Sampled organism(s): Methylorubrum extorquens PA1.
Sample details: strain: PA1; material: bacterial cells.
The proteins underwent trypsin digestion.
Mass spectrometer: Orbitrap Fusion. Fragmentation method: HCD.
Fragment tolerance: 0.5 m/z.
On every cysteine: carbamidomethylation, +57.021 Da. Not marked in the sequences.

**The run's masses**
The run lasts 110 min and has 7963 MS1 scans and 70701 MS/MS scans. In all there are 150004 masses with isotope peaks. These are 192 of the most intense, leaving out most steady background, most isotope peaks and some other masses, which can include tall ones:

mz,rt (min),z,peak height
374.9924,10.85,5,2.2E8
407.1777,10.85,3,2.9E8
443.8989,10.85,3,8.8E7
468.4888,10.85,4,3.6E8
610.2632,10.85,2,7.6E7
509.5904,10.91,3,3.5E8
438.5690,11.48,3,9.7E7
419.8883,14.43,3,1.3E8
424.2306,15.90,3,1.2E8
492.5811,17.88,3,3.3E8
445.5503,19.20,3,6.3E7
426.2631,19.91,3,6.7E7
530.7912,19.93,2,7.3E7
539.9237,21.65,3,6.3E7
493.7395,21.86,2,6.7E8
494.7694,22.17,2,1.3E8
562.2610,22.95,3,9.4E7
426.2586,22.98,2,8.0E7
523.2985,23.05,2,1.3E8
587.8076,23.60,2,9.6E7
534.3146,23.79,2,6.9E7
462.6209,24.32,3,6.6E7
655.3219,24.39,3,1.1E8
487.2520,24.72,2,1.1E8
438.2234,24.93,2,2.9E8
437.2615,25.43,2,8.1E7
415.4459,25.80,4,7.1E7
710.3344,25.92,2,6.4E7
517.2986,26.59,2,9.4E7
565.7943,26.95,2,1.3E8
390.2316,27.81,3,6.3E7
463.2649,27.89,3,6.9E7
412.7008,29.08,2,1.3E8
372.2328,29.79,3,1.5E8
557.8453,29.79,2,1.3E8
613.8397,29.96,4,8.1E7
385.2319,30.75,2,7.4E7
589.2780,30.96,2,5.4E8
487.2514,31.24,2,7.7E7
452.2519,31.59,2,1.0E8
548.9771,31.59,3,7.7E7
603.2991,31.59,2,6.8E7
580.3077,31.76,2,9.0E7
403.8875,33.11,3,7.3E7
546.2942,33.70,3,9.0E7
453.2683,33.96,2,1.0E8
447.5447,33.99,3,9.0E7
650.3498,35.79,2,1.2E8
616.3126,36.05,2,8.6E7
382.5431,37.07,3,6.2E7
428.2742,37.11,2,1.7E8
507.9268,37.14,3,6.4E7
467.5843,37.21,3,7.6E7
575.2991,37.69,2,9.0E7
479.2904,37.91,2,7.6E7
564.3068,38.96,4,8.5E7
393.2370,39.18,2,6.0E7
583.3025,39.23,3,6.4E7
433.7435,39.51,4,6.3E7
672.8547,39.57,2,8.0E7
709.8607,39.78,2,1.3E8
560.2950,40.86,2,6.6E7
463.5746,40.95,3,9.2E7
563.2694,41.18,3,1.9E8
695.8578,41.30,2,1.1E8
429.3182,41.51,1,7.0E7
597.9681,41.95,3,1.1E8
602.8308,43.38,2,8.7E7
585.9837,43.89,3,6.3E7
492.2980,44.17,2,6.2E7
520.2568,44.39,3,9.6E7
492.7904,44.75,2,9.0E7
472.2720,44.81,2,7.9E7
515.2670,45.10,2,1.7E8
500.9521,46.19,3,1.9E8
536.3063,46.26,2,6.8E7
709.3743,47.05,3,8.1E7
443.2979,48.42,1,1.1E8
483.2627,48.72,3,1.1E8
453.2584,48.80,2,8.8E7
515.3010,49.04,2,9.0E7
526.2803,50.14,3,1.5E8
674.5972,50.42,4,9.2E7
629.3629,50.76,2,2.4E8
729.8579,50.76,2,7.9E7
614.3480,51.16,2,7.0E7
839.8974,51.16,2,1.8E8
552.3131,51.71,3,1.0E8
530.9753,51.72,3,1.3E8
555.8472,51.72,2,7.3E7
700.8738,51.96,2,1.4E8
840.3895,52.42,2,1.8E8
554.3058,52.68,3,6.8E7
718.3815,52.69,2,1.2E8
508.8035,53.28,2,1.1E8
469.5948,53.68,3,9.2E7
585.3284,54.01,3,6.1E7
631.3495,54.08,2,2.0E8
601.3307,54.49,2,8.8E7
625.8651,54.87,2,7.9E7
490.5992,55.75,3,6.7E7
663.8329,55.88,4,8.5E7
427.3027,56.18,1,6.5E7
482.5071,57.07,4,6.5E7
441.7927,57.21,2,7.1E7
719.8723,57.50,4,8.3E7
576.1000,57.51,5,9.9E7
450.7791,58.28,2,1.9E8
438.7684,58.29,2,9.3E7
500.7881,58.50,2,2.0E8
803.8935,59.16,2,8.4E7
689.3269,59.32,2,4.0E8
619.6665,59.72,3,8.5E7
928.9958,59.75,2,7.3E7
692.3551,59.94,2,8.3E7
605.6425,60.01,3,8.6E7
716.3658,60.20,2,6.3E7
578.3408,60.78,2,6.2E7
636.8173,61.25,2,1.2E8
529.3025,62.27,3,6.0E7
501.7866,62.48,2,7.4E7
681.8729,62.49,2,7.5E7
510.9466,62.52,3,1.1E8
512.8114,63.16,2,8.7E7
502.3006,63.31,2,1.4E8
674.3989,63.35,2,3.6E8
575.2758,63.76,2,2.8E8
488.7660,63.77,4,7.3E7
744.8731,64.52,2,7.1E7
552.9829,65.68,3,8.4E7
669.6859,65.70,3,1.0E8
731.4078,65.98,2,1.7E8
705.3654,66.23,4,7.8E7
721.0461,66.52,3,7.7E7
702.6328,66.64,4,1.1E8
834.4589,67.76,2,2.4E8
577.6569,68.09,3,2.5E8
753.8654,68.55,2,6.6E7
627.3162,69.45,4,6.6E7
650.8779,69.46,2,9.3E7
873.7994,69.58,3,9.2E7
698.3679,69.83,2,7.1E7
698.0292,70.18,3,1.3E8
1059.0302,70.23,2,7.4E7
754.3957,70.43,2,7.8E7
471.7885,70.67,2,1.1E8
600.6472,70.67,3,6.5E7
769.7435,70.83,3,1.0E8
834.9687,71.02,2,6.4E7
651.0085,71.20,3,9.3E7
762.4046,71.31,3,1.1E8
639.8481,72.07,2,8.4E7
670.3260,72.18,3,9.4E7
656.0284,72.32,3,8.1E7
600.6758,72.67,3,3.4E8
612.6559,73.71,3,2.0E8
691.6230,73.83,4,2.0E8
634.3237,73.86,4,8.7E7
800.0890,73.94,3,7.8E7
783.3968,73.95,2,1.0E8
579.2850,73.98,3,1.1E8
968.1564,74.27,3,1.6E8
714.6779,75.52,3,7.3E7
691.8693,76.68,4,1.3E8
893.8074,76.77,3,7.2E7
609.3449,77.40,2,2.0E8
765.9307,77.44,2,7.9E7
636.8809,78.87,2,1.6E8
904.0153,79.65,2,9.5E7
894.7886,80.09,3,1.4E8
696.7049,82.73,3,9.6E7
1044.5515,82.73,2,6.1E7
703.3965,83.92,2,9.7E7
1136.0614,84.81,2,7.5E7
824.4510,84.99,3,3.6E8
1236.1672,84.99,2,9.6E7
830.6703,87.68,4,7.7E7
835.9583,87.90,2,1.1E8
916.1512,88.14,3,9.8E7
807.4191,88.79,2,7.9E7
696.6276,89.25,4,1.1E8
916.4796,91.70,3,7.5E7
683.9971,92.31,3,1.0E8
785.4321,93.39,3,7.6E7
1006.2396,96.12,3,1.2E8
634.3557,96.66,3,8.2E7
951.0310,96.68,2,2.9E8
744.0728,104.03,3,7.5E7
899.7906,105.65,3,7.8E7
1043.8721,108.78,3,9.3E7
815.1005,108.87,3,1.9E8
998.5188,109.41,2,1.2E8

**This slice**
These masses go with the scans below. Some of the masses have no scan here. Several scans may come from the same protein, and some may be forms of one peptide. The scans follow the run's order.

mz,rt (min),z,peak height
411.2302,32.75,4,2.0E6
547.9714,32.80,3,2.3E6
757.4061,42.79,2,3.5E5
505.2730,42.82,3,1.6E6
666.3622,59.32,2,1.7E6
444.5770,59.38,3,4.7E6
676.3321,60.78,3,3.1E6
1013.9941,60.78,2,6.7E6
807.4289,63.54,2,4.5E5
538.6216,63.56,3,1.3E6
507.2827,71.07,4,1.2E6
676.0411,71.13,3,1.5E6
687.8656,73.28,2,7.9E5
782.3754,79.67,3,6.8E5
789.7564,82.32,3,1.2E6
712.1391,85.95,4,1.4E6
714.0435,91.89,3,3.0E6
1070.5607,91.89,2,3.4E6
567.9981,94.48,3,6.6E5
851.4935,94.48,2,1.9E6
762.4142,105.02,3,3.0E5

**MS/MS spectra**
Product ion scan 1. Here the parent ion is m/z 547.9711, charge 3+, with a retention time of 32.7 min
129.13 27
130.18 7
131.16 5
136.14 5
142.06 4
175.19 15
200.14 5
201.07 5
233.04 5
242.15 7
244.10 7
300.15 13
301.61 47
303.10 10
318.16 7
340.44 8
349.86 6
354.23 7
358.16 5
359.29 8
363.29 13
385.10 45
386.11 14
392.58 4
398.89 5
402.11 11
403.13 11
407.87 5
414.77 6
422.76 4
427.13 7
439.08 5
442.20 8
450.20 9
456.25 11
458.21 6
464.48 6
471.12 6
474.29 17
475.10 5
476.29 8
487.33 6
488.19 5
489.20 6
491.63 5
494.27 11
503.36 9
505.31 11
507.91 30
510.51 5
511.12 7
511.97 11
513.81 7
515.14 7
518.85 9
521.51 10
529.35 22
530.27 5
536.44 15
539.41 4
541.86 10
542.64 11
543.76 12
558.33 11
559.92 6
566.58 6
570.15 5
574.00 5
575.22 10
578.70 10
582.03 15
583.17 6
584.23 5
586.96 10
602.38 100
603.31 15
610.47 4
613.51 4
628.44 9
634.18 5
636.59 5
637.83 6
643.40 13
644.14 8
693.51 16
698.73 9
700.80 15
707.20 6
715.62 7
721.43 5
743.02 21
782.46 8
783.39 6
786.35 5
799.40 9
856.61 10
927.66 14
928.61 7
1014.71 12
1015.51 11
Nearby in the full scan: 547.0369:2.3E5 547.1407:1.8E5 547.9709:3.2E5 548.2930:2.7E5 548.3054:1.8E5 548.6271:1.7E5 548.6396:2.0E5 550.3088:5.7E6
Putative IDs: {"LKGETVPMAIPSDRK": "very strong, 99%"}
Source protein: Septum site-determining protein MinD (minD, A0A1S1P9K6, Methylorubrum extorquens)
Ion assignments:
mz,ion
505.31,y4
602.38,y5
301.61,y5 2+
715.62,y6
1014.71,y9
507.91,y9 2+
700.80,y13 2+
242.15,b2
529.35,b5
628.44,b6
363.29,b7 2+
856.61,b8
927.66,b9
464.48,b9 2+
129.13,y1-H2O
487.33,y4-H2O
385.10,y7-H2O 2+
610.47,b6-H2O
511.97,b10-H2O 2+
530.27,b5 isotope
603.31,y5 isotope
928.61,b9 isotope

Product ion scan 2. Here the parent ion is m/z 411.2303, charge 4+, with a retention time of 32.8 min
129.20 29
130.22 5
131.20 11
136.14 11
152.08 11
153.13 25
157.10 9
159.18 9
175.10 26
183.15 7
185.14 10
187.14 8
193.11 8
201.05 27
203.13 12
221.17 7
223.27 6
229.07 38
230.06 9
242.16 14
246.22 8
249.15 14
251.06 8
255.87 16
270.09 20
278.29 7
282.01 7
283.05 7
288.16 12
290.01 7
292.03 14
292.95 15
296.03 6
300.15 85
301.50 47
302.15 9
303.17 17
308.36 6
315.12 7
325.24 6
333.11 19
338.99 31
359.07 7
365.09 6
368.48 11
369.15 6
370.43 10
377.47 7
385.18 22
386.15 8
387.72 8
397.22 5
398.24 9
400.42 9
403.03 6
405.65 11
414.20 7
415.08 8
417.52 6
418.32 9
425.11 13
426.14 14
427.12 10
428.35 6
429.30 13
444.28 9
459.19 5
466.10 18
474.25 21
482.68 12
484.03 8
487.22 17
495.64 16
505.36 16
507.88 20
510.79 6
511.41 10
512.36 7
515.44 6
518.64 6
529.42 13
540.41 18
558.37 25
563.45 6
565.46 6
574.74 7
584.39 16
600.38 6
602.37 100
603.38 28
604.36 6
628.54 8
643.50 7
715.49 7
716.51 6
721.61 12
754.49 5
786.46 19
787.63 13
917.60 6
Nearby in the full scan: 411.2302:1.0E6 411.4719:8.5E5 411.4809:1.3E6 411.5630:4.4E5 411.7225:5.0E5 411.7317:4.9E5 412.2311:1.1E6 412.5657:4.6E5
Same neutral mass as scan 1, at another charge and at about the same time. Recurring here: that scan's b2, b5, b6, y4, y5, y5 2+, y6 and y9 2+.
Putative IDs: {"LKGETVPMAIPSDRK": "very strong, 99%"}
Source protein: Septum site-determining protein MinD (minD, A0A1S1P9K6, Methylorubrum extorquens)
Ion assignments:
mz,ion
303.17,y2
418.32,y3
505.36,y4
602.37,y5
301.50,y5 2+
715.49,y6
786.46,y7
917.60,y8
459.19,y8 2+
507.88,y9 2+
338.99,y9 3+
242.16,b2
529.42,b5
628.54,b6
603.38,y5 isotope

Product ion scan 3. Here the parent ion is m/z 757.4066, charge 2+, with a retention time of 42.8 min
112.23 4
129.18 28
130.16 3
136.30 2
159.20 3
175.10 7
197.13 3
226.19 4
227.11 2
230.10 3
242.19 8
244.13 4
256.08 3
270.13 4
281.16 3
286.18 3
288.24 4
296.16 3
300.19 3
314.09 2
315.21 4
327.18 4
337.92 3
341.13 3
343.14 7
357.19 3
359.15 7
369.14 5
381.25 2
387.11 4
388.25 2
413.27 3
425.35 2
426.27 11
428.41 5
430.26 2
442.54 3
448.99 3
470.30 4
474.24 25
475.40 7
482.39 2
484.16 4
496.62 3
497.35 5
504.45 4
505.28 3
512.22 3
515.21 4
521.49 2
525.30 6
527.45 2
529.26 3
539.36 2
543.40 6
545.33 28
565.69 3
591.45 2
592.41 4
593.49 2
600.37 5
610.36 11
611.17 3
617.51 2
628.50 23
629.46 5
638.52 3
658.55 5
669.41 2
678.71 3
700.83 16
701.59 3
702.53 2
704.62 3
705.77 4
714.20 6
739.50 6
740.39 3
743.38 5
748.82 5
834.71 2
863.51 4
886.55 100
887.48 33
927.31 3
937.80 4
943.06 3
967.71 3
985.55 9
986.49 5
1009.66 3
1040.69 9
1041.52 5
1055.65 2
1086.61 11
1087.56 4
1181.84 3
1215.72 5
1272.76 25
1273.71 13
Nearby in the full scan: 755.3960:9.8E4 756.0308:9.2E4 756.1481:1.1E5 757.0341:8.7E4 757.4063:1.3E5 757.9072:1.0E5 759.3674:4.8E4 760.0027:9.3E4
Compared with scan 1, this peptide measures about 128.09 Da lighter. Shared peaks include scan 1's b2, b5 and b6. Shifted by that mass: scan 1's y5 to 474.24 (y4 here), y9 to 886.55 (y8 here).
Putative IDs: {"LKGETVPMAIPSDR": "very strong, 99%"}
Source protein: Septum site-determining protein MinD (minD, A0A1S1P9K6, Methylorubrum extorquens)
Ion assignments:
mz,ion
175.10,y1
474.24,y4
658.55,y6
886.55,y8
985.55,y9
1086.61,y10
1215.72,y11
1272.76,y12
700.83,y13 2+
242.19,b2
428.41,b4
529.26,b5
628.50,b6
1040.69,b10
610.36,b6-H2O
600.37,a6
475.40,y4 isotope
611.17,b6-H2O isotope
629.46,b6 isotope
887.48,y8 isotope
986.49,y9 isotope
1041.52,b10 isotope
1087.56,y10 isotope
1273.71,y12 isotope

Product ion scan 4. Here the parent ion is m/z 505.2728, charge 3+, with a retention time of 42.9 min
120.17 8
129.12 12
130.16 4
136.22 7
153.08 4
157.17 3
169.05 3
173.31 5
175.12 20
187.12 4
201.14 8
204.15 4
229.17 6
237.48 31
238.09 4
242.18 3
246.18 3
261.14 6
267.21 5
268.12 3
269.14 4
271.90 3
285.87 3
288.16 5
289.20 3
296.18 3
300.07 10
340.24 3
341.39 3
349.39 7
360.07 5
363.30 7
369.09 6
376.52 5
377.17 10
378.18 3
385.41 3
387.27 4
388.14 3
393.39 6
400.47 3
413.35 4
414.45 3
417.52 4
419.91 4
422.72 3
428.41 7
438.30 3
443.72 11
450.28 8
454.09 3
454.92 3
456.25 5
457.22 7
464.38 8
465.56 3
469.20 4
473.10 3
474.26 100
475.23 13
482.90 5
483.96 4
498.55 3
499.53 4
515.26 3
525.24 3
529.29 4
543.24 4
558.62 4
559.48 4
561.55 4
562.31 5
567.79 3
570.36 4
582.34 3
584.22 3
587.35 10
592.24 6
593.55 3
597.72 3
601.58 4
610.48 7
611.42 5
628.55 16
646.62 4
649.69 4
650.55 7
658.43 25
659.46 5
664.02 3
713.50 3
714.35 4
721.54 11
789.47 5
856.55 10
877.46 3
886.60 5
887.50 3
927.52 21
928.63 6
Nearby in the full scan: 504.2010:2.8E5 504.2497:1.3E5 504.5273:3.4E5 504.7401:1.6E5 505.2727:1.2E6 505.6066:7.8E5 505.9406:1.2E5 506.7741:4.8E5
Same neutral mass as scan 3, at another charge and at about the same time. Recurring here: that scan's b2, b5, y1, y4 and y6.
Putative IDs: {"LKGETVPMAIPSDR": "very strong, 99%"}
Source protein: Septum site-determining protein MinD (minD, A0A1S1P9K6, Methylorubrum extorquens)
Ion assignments:
mz,ion
175.12,y1
377.17,y3
474.26,y4
237.48,y4 2+
587.35,y5
658.43,y6
789.47,y7
443.72,y8 2+
242.18,b2
529.29,b5
856.55,b8
927.52,b9
628.55,b6 or y12-NH3 2+
378.18,y3 isotope
475.23,y4 isotope
659.46,y6 isotope
928.63,b9 isotope

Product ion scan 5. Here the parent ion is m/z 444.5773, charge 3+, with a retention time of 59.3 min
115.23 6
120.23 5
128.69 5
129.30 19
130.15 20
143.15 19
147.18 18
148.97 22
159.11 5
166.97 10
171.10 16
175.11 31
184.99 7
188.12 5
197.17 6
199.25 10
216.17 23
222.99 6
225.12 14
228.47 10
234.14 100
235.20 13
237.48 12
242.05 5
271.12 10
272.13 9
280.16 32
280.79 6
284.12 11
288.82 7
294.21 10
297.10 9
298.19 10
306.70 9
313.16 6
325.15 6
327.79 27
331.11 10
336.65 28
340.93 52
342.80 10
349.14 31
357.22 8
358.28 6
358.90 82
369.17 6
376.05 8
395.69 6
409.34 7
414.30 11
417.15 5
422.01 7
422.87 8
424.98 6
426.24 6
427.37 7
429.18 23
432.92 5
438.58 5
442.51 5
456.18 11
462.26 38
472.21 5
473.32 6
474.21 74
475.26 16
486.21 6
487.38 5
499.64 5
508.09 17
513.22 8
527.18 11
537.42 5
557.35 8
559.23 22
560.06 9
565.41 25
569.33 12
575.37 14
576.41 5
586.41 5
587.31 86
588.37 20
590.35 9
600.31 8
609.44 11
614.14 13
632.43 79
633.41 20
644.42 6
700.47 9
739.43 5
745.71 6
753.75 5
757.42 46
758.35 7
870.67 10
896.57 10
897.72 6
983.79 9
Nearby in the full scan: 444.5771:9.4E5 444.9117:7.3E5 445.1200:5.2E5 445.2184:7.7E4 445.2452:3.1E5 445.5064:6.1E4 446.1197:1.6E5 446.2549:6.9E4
Putative IDs: {"DSDRIIGLLDSK": "very strong, 99%"}
Source protein: Septum site-determining protein MinD (minD, A0A1S1P9K6, Methylorubrum extorquens)
Ion assignments:
mz,ion
147.18,y1
234.14,y2
349.14,y3
462.26,y4
575.37,y5
632.43,y6
508.09,y9 2+
565.41,y10 2+
474.21,b4
587.31,b5
294.21,b5 2+
700.47,b6
757.42,b7
130.15,y1-NH3
216.17,y2-H2O
557.35,y5-H2O
456.18,b4-H2O
569.33,b5-H2O
739.43,b7-H2O
175.11,a2
475.26,b4 isotope
576.41,y5 isotope
588.37,b5 isotope
633.41,y6 isotope
758.35,b7 isotope

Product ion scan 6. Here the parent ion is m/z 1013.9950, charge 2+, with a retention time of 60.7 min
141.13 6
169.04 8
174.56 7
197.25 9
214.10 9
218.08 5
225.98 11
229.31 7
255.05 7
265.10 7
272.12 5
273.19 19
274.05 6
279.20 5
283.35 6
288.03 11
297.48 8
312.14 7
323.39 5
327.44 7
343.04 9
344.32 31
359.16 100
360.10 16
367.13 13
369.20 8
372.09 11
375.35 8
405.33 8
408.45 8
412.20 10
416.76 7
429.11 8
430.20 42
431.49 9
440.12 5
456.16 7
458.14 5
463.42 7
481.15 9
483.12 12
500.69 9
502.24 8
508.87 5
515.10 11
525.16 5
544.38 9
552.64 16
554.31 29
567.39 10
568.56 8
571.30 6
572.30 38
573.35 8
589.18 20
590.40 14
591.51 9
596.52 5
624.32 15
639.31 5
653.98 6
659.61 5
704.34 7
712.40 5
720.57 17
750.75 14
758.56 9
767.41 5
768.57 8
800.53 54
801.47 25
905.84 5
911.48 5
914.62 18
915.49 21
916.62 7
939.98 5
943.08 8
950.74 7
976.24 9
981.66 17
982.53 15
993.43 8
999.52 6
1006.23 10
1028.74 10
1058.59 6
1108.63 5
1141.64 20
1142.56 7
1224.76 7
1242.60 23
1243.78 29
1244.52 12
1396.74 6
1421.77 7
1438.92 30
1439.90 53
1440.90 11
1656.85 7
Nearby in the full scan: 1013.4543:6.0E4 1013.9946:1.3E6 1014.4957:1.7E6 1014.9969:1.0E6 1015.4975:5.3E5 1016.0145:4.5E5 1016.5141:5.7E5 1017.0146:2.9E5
Putative IDs: {"ASNVGCPVTLNNPLCAPSR": "very strong, 99%"}
Source protein: Septum site-determining protein MinD (minD, A0A1S1P9K6, Methylorubrum extorquens)
Ion assignments:
mz,ion
359.16,y3
430.20,y4
800.53,y7
914.62,y8
1028.74,y9
515.10,y9 2+
1141.64,y10
1242.60,y11
1438.92,y13
273.19,b3
372.09,b4
429.11,b5
589.18,b6
999.52,b10
1224.76,y11-H2O
1421.77,y13-NH3
141.13,b2-H2O
255.05,b3-H2O
412.20,b5-NH3
572.30,b6-NH3
767.41,b8-H2O
768.57,b8-NH3
981.66,b10-H2O
344.32,a4
360.10,y3 isotope
801.47,y7 isotope
1142.56,y10 isotope

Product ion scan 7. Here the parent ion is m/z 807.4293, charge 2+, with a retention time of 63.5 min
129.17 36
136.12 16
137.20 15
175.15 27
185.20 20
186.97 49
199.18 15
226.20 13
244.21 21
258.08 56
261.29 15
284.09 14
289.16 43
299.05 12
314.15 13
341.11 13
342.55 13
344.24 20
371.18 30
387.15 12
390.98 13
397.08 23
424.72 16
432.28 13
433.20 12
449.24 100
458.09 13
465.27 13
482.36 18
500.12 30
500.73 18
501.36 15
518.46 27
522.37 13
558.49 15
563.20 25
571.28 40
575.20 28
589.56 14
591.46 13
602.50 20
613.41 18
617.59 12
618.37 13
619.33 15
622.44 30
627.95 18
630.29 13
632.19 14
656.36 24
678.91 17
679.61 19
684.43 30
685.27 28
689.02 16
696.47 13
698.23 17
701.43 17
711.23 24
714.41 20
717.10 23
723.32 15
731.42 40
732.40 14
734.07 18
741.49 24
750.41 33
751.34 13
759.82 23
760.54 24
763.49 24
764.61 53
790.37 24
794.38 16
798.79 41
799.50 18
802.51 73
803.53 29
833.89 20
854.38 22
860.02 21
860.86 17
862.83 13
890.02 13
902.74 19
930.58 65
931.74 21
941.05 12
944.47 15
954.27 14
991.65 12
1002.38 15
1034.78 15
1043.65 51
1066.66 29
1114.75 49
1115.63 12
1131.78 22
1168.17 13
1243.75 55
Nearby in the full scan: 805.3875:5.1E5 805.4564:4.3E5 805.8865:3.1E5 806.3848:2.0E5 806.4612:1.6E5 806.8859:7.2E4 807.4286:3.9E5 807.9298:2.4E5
Putative IDs: {"DAAIEALKAEIAENR": "very strong, 99%"}
Source protein: a variant or close relative of Protein translocase subunit SecA (secA, B7KUB4, Methylorubrum extorquens)
Ion assignments:
mz,ion
175.15,y1
289.16,y2
602.50,y5
731.42,y6
802.51,y7
930.58,y8
1043.65,y9
522.37,y9 2+
1114.75,y10
1243.75,y11
622.44,y11 2+
678.91,y12 2+
750.41,y14 2+
186.97,b2
258.08,b3
371.18,b4
571.28,b6
684.43,b7
482.36,b5-H2O
714.41,y6-NH3 or y13 2+
798.79,p-H2O 2+
732.40,y6 isotope
803.53,y7 isotope
931.74,y8 isotope
1115.63,y10 isotope

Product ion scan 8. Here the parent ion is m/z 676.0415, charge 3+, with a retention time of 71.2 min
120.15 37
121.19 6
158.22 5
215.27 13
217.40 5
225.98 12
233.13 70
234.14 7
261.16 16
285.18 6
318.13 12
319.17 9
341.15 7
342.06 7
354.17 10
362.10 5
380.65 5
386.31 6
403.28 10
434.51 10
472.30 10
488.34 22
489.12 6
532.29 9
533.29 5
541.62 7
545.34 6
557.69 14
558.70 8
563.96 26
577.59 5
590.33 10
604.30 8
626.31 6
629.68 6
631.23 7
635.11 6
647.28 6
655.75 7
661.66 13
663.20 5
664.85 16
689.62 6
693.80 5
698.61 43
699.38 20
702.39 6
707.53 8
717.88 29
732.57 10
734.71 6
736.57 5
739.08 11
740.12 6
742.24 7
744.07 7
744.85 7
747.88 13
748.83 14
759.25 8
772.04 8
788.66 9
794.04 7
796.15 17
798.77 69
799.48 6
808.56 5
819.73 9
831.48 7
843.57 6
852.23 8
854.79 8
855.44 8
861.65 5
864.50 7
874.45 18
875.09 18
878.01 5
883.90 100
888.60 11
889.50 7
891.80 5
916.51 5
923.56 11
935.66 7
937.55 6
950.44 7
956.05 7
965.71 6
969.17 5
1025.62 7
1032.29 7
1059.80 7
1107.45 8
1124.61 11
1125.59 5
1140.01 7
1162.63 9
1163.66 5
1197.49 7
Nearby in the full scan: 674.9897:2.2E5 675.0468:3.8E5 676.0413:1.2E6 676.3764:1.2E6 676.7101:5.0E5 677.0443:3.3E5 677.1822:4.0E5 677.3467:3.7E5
Putative IDs: {"FLGLTVGTIVHGLDDGQRK": "very strong, 99%"}
Source protein: Protein translocase subunit SecA (secA, B7KUB4, Methylorubrum extorquens)
Ion assignments:
mz,ion
488.34,y4
831.48,y7
888.60,y8
1025.62,y9
1124.61,y10
698.61,y13 2+
747.88,y14 2+
883.90,y17 2+
261.16,b2
318.13,b3
532.29,b5
739.08,y14-H2O 2+
233.13,a2
403.28,a4
798.77,y15 2+ or b16 2+
120.15,imm(F)
889.50,y8 isotope
1125.59,y10 isotope

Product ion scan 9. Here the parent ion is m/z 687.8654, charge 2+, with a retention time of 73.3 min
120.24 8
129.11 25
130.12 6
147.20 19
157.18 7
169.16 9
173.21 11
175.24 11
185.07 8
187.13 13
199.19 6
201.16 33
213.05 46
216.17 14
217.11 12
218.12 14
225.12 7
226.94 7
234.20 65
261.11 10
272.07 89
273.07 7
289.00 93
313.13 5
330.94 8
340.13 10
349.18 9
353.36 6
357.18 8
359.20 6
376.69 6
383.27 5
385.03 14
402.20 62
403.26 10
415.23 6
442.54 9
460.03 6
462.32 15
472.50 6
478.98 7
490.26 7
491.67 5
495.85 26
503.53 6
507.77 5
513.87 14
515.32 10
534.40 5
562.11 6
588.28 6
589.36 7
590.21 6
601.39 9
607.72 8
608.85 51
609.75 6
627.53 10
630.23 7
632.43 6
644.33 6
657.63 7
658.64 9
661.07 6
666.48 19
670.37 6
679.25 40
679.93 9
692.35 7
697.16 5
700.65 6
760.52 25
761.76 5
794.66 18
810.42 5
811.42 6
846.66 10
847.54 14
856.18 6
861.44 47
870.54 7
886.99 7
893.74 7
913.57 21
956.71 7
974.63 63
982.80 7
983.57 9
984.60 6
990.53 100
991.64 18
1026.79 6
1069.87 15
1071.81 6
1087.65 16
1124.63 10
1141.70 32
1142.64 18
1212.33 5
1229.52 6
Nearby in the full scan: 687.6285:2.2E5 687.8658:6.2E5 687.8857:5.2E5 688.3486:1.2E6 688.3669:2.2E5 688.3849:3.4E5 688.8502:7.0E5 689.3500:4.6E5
Putative IDs: {"[+43.0058]-DSDRIIGLLDSK": "weak, 45%", "anything else": "weak, 55%"}
Source protein: Septum site-determining protein MinD (minD, A0A1S1P9K6, Methylorubrum extorquens), if the peptide is right
Ion assignments:
mz,ion
147.20,y1
234.20,y2
349.18,y3
462.32,y4
632.43,y6
608.85,y11 2+
630.23,b5
913.57,b8
513.87,b9 2+
1141.70,b10
129.11,y1-H2O
216.17,y2-H2O
1124.63,b10-NH3
218.12,a2
679.25,p-H2O 2+
1142.64,b10 isotope

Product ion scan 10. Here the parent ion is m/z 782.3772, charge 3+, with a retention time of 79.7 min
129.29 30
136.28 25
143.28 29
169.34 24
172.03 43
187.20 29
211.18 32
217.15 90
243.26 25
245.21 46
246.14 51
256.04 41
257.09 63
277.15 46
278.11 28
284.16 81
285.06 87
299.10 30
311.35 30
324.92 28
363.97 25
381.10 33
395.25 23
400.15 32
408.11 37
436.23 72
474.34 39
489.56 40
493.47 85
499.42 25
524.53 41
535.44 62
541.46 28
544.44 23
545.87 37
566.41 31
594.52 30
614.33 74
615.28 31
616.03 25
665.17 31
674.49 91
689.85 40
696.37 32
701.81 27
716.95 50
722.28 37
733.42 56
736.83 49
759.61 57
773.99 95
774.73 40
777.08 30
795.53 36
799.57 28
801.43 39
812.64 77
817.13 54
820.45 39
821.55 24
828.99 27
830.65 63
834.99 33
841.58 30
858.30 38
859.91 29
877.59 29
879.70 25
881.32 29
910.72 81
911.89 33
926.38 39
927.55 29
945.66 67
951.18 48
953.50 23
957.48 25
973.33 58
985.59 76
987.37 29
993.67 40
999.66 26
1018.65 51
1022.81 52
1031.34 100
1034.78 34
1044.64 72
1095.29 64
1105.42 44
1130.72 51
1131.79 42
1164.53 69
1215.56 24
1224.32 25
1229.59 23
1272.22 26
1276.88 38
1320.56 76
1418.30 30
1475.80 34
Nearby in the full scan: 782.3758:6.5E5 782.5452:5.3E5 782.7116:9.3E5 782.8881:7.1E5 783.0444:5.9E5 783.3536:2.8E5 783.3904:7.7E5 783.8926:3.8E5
Putative IDs: {"HFDVQMIGGMVLHESGISEMK": "strong, 90%"}
Source protein: Protein translocase subunit SecA (secA, B7KUB4, Methylorubrum extorquens)
Ion assignments:
mz,ion
1130.72,y10
1229.59,y11
859.91,y16 2+
973.33,y18 2+
1031.34,y19 2+
736.83,y20 3+
285.06,b2
143.28,b2 2+
400.15,b3
499.42,b4
436.23,b7 2+
985.59,b9
493.47,b9 2+
1215.56,b11
665.17,b12 2+
733.42,b13 2+
841.58,b15 2+
926.38,b17 2+
1034.78,b19 2+
257.09,a2
957.48,a9
1131.79,y10 isotope

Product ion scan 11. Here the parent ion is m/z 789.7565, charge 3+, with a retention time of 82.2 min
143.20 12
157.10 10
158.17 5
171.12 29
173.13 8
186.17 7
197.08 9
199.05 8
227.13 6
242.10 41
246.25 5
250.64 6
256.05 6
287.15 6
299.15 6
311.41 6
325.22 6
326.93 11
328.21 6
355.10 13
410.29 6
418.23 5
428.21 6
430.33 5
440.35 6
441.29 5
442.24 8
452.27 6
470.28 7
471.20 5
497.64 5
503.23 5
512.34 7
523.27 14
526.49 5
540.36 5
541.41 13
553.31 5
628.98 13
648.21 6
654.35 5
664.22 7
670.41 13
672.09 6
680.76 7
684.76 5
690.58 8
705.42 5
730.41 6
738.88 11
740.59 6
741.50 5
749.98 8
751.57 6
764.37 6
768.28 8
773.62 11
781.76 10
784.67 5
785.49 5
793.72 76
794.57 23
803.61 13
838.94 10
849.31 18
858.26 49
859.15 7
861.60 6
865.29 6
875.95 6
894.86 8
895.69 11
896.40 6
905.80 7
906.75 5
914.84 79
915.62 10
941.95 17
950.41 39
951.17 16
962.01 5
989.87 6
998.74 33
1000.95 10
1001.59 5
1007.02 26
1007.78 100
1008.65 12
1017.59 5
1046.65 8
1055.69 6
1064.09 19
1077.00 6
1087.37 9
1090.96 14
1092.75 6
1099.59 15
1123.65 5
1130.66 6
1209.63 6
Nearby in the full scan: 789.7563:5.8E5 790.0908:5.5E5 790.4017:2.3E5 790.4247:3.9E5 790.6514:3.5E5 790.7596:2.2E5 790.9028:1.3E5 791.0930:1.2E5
Putative IDs: {"VAAINALEPEISALSDEELRAR": "strong, 90%"}
Source protein: Protein translocase subunit SecA (secA, B7KUB4, Methylorubrum extorquens) (or a close relative)
Ion assignments:
mz,ion
246.25,y2
773.62,y6
793.72,y14 2+
858.26,y15 2+
914.84,y16 2+
950.41,y17 2+
1007.02,y18 2+
171.12,b2
242.10,b3
355.10,b4
540.36,b6
157.10,y1-H2O
452.27,b5-NH3
523.27,b6-NH3
764.37,b8-H2O
143.20,a2

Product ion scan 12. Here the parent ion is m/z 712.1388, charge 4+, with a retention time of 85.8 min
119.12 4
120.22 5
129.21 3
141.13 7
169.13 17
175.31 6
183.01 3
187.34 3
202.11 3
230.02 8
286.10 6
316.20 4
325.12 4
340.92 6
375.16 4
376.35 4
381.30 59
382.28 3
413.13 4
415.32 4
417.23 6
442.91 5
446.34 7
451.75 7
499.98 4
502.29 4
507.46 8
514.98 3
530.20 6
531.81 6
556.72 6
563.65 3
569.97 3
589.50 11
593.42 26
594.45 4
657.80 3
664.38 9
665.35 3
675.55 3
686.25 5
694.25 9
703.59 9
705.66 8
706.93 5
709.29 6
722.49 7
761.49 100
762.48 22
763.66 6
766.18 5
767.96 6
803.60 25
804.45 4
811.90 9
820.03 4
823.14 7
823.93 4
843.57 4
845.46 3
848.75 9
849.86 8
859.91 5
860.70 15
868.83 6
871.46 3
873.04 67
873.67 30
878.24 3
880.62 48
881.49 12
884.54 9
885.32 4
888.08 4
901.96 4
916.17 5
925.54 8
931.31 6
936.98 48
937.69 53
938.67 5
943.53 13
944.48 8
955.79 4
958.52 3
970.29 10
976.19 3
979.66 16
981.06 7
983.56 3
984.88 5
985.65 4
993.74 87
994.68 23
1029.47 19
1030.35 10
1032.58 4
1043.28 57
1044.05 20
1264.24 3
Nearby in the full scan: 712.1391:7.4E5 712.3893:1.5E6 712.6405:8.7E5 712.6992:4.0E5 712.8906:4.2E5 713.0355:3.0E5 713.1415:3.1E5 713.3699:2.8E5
Putative IDs: {"TQAFRDQLAAGTRLDDLLVPAFATVR": "very strong, 99%"}
Source protein: a variant or close relative of Protein translocase subunit SecA (secA, B7KUB4, Methylorubrum extorquens)
Ion assignments:
mz,ion
175.31,y1
375.16,y3
446.34,y4
593.42,y5
664.38,y6
761.49,y7
381.30,y7 2+
860.70,y8
230.02,b2
823.14,b15 2+
880.62,b16 2+
936.98,b17 2+
993.74,b18 2+
1043.28,b19 2+
943.53,y18 2+ or b8-NH3
120.22,imm(F)
594.45,y5 isotope
665.35,y6 isotope
762.48,y7 isotope

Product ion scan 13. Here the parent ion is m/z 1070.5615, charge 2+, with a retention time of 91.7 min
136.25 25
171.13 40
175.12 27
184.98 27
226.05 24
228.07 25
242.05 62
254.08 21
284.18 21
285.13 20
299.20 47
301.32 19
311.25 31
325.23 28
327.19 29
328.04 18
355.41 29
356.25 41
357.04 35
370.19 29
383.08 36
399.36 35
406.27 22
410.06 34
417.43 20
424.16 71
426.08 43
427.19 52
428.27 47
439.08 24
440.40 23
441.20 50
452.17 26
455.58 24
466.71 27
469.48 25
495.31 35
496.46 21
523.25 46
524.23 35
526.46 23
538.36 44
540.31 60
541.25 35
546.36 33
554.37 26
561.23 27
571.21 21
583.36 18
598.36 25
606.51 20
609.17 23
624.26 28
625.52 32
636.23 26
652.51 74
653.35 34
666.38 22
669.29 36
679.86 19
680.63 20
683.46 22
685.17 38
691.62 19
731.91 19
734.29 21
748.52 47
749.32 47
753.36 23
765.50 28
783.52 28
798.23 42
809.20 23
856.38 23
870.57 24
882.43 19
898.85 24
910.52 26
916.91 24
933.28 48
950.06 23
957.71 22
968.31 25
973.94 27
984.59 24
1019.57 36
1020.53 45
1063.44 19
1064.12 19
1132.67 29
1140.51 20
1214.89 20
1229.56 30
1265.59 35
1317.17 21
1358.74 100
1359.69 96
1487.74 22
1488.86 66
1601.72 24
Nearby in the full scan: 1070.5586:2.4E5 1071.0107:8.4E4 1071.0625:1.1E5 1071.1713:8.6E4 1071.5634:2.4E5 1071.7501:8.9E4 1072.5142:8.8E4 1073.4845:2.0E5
Against scan 11, this peptide measures about 227.14 Da lighter. Recurring here: scan 11's b2, b3, b4 and b6. Moved by the same mass, divided by the ion's charge: scan 11's y6 to 546.36 (y4 here), y14 2+ to 679.86 (y12 2+ here).
Putative IDs: {"VAAINALEPEISALSDEELR": "very strong, 99%"}
Source protein: Protein translocase subunit SecA (secA, B7KUB4, Methylorubrum extorquens) (or a close relative)
Ion assignments:
mz,ion
175.12,y1
546.36,y4
748.52,y6
1019.57,y9
1132.67,y10
1358.74,y12
679.86,y12 2+
1487.74,y13
950.06,y17 2+
171.13,b2
242.05,b3
355.41,b4
540.31,b6
523.25,b6-NH3
765.50,b8-NH3
327.19,a4
1359.69,y12 isotope

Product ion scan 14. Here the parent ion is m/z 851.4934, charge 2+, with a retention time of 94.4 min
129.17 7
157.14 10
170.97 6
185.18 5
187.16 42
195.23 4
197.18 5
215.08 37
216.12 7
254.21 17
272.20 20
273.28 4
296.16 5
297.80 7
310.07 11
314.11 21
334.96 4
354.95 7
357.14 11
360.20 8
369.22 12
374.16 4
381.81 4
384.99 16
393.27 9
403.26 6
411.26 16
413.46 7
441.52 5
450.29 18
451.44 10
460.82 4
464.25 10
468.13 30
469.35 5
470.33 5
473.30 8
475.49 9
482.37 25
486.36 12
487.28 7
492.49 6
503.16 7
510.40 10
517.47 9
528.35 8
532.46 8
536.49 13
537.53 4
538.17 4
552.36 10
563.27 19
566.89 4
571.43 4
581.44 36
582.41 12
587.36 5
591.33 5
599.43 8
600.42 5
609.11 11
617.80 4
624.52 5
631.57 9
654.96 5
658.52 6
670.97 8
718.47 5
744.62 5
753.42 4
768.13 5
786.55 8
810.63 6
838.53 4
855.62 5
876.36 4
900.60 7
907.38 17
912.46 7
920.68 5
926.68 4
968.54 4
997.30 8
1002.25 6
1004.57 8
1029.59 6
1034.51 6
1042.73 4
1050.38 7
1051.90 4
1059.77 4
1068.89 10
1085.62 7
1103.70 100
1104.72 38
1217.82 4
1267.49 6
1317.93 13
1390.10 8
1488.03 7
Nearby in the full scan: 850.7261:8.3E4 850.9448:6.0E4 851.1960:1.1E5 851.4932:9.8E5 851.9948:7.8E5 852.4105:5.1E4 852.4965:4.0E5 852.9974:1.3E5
Putative IDs: {"TLVATLPVYLNALEGK": "very strong, 99%"}
Source protein: Protein translocase subunit SecA (secA, B7KUB4, Methylorubrum extorquens)
Ion assignments:
mz,ion
517.47,y5
631.57,y6
907.38,y8
1103.70,y10
552.36,y10 2+
609.11,y11 2+
1317.93,y12
215.08,b2
314.11,b3
384.99,b4
486.36,b5
599.43,b6
1085.62,y10-H2O
197.18,b2-H2O
296.16,b3-H2O
468.13,b5-H2O
581.44,b6-H2O
187.16,a2
357.14,a4
571.43,a6
582.41,b6-H2O isotope
1104.72,y10 isotope

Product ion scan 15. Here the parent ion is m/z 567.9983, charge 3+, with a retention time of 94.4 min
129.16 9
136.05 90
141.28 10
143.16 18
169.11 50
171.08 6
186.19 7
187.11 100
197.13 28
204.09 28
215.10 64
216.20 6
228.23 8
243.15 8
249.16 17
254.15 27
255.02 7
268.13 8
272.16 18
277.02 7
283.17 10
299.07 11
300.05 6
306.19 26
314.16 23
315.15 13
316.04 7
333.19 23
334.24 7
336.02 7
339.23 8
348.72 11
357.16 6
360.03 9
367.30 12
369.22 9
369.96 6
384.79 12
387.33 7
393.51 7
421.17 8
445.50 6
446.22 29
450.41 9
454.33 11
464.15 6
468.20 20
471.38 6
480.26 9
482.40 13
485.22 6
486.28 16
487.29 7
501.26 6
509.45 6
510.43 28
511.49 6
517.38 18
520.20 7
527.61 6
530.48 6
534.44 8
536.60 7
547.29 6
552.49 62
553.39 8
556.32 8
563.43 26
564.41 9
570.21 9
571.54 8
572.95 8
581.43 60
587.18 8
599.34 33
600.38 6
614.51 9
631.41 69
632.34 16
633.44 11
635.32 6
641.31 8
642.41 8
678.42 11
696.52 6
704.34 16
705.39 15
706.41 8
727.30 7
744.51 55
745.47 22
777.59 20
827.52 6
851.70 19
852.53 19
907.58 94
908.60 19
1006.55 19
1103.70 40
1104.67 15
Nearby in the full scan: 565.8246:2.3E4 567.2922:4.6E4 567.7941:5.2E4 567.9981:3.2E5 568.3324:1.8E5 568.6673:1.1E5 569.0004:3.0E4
Same neutral mass as scan 14, at another charge and at about the same time. The peaks in common include scan 14's b3, b5, b6, y5, y6, y8, y10 and y10 2+.
Putative IDs: {"TLVATLPVYLNALEGK": "very strong, 99%"}
Source protein: Protein translocase subunit SecA (secA, B7KUB4, Methylorubrum extorquens)
Ion assignments:
mz,ion
204.09,y2
333.19,y3
446.22,y4
517.38,y5
631.41,y6
907.58,y8
454.33,y8 2+
1006.55,y9
1103.70,y10
552.49,y10 2+
215.10,b2
314.16,b3
486.28,b5
599.34,b6
696.52,b7
480.26,b9 2+
186.19,y2-H2O
197.13,b2-H2O
367.30,b4-H2O
581.43,b6-H2O
678.42,b7-H2O
187.11,a2
744.51,y7 or y14 2+
136.05,imm(Y)
600.38,b6 isotope
632.34,y6 isotope
908.60,y8 isotope
1104.67,y10 isotope

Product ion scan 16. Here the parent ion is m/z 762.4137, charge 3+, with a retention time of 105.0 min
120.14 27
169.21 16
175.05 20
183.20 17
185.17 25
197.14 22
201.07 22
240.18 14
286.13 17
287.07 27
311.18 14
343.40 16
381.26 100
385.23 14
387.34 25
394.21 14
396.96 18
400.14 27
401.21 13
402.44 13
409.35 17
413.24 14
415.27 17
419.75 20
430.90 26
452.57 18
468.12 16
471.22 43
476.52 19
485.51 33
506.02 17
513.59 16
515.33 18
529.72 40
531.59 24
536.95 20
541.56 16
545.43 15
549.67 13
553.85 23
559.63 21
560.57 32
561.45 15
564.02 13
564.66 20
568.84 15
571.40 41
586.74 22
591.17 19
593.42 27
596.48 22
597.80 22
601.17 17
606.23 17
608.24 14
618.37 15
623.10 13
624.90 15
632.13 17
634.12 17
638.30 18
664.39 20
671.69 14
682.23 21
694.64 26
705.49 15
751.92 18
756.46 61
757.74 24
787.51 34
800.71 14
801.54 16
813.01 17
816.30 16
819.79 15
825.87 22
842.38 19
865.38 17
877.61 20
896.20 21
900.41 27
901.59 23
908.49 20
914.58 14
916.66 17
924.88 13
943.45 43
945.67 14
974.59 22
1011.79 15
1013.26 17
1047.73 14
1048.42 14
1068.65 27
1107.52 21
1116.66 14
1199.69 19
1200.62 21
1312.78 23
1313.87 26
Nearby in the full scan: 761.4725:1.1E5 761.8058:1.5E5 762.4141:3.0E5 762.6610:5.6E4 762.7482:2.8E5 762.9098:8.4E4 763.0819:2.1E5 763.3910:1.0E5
Relative to scan 12, this peptide measures about 560.31 Da lighter. The peaks in common include that scan's y1, y5, y6 and y7 2+.
Putative IDs: {"[+43.0058]-DQLAAGTRLDDLLVPAFATVR": "strong, 90%"}
Source protein: Protein translocase subunit SecA (secA, B7KUB4, Methylorubrum extorquens)
Ion assignments:
mz,ion
175.05,y1
593.42,y5
664.39,y6
381.26,y7 2+
430.90,y8 2+
529.72,y14 3+
908.49,y17 2+
943.45,y18 2+
287.07,b2
400.14,b3
471.22,b4
485.51,b9 2+
756.46,p-H2O 3+
120.14,imm(F)

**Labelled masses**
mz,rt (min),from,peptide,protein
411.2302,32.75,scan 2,LKGETVPMAIPSDRK,minD
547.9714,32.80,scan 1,LKGETVPMAIPSDRK,minD
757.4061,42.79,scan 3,LKGETVPMAIPSDR,minD
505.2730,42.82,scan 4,LKGETVPMAIPSDR,minD
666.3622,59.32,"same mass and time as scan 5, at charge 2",DSDRIIGLLDSK,minD
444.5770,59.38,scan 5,DSDRIIGLLDSK,minD
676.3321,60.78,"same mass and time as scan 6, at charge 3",ASNVGCPVTLNNPLCAPSR,minD
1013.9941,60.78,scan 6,ASNVGCPVTLNNPLCAPSR,minD
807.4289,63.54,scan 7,DAAIEALKAEIAENR,a variant or close relative of secA
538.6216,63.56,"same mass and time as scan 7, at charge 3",DAAIEALKAEIAENR,a variant or close relative of secA
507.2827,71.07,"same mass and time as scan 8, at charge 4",FLGLTVGTIVHGLDDGQRK,secA
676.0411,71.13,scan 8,FLGLTVGTIVHGLDDGQRK,secA
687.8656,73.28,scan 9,[+43.0058]-DSDRIIGLLDSK (only a guess),"minD, if the peptide is right"
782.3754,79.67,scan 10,HFDVQMIGGMVLHESGISEMK,secA
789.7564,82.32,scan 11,VAAINALEPEISALSDEELRAR,secA (or a close relative)
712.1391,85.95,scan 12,TQAFRDQLAAGTRLDDLLVPAFATVR,a variant or close relative of secA
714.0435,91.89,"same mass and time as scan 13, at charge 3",VAAINALEPEISALSDEELR,secA (or a close relative)
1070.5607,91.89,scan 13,VAAINALEPEISALSDEELR,secA (or a close relative)
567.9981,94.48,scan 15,TLVATLPVYLNALEGK,secA
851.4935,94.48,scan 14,TLVATLPVYLNALEGK,secA
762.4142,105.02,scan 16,[+43.0058]-DQLAAGTRLDDLLVPAFATVR,secA

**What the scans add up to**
- Scans 1, 2, 3, 4, 5 and 6: 4 peptides of Septum site-determining protein MinD (minD, A0A1S1P9K6, Methylorubrum extorquens). These scans cover residues 151-162, 218-236 and 245-259 of its 271 residues. Scan 9 may belong here too.
- Scans 7, 8, 10, 11, 12, 13, 14, 15 and 16: 8 peptides of Protein translocase subunit SecA (secA, B7KUB4, Methylorubrum extorquens) or of its close relatives.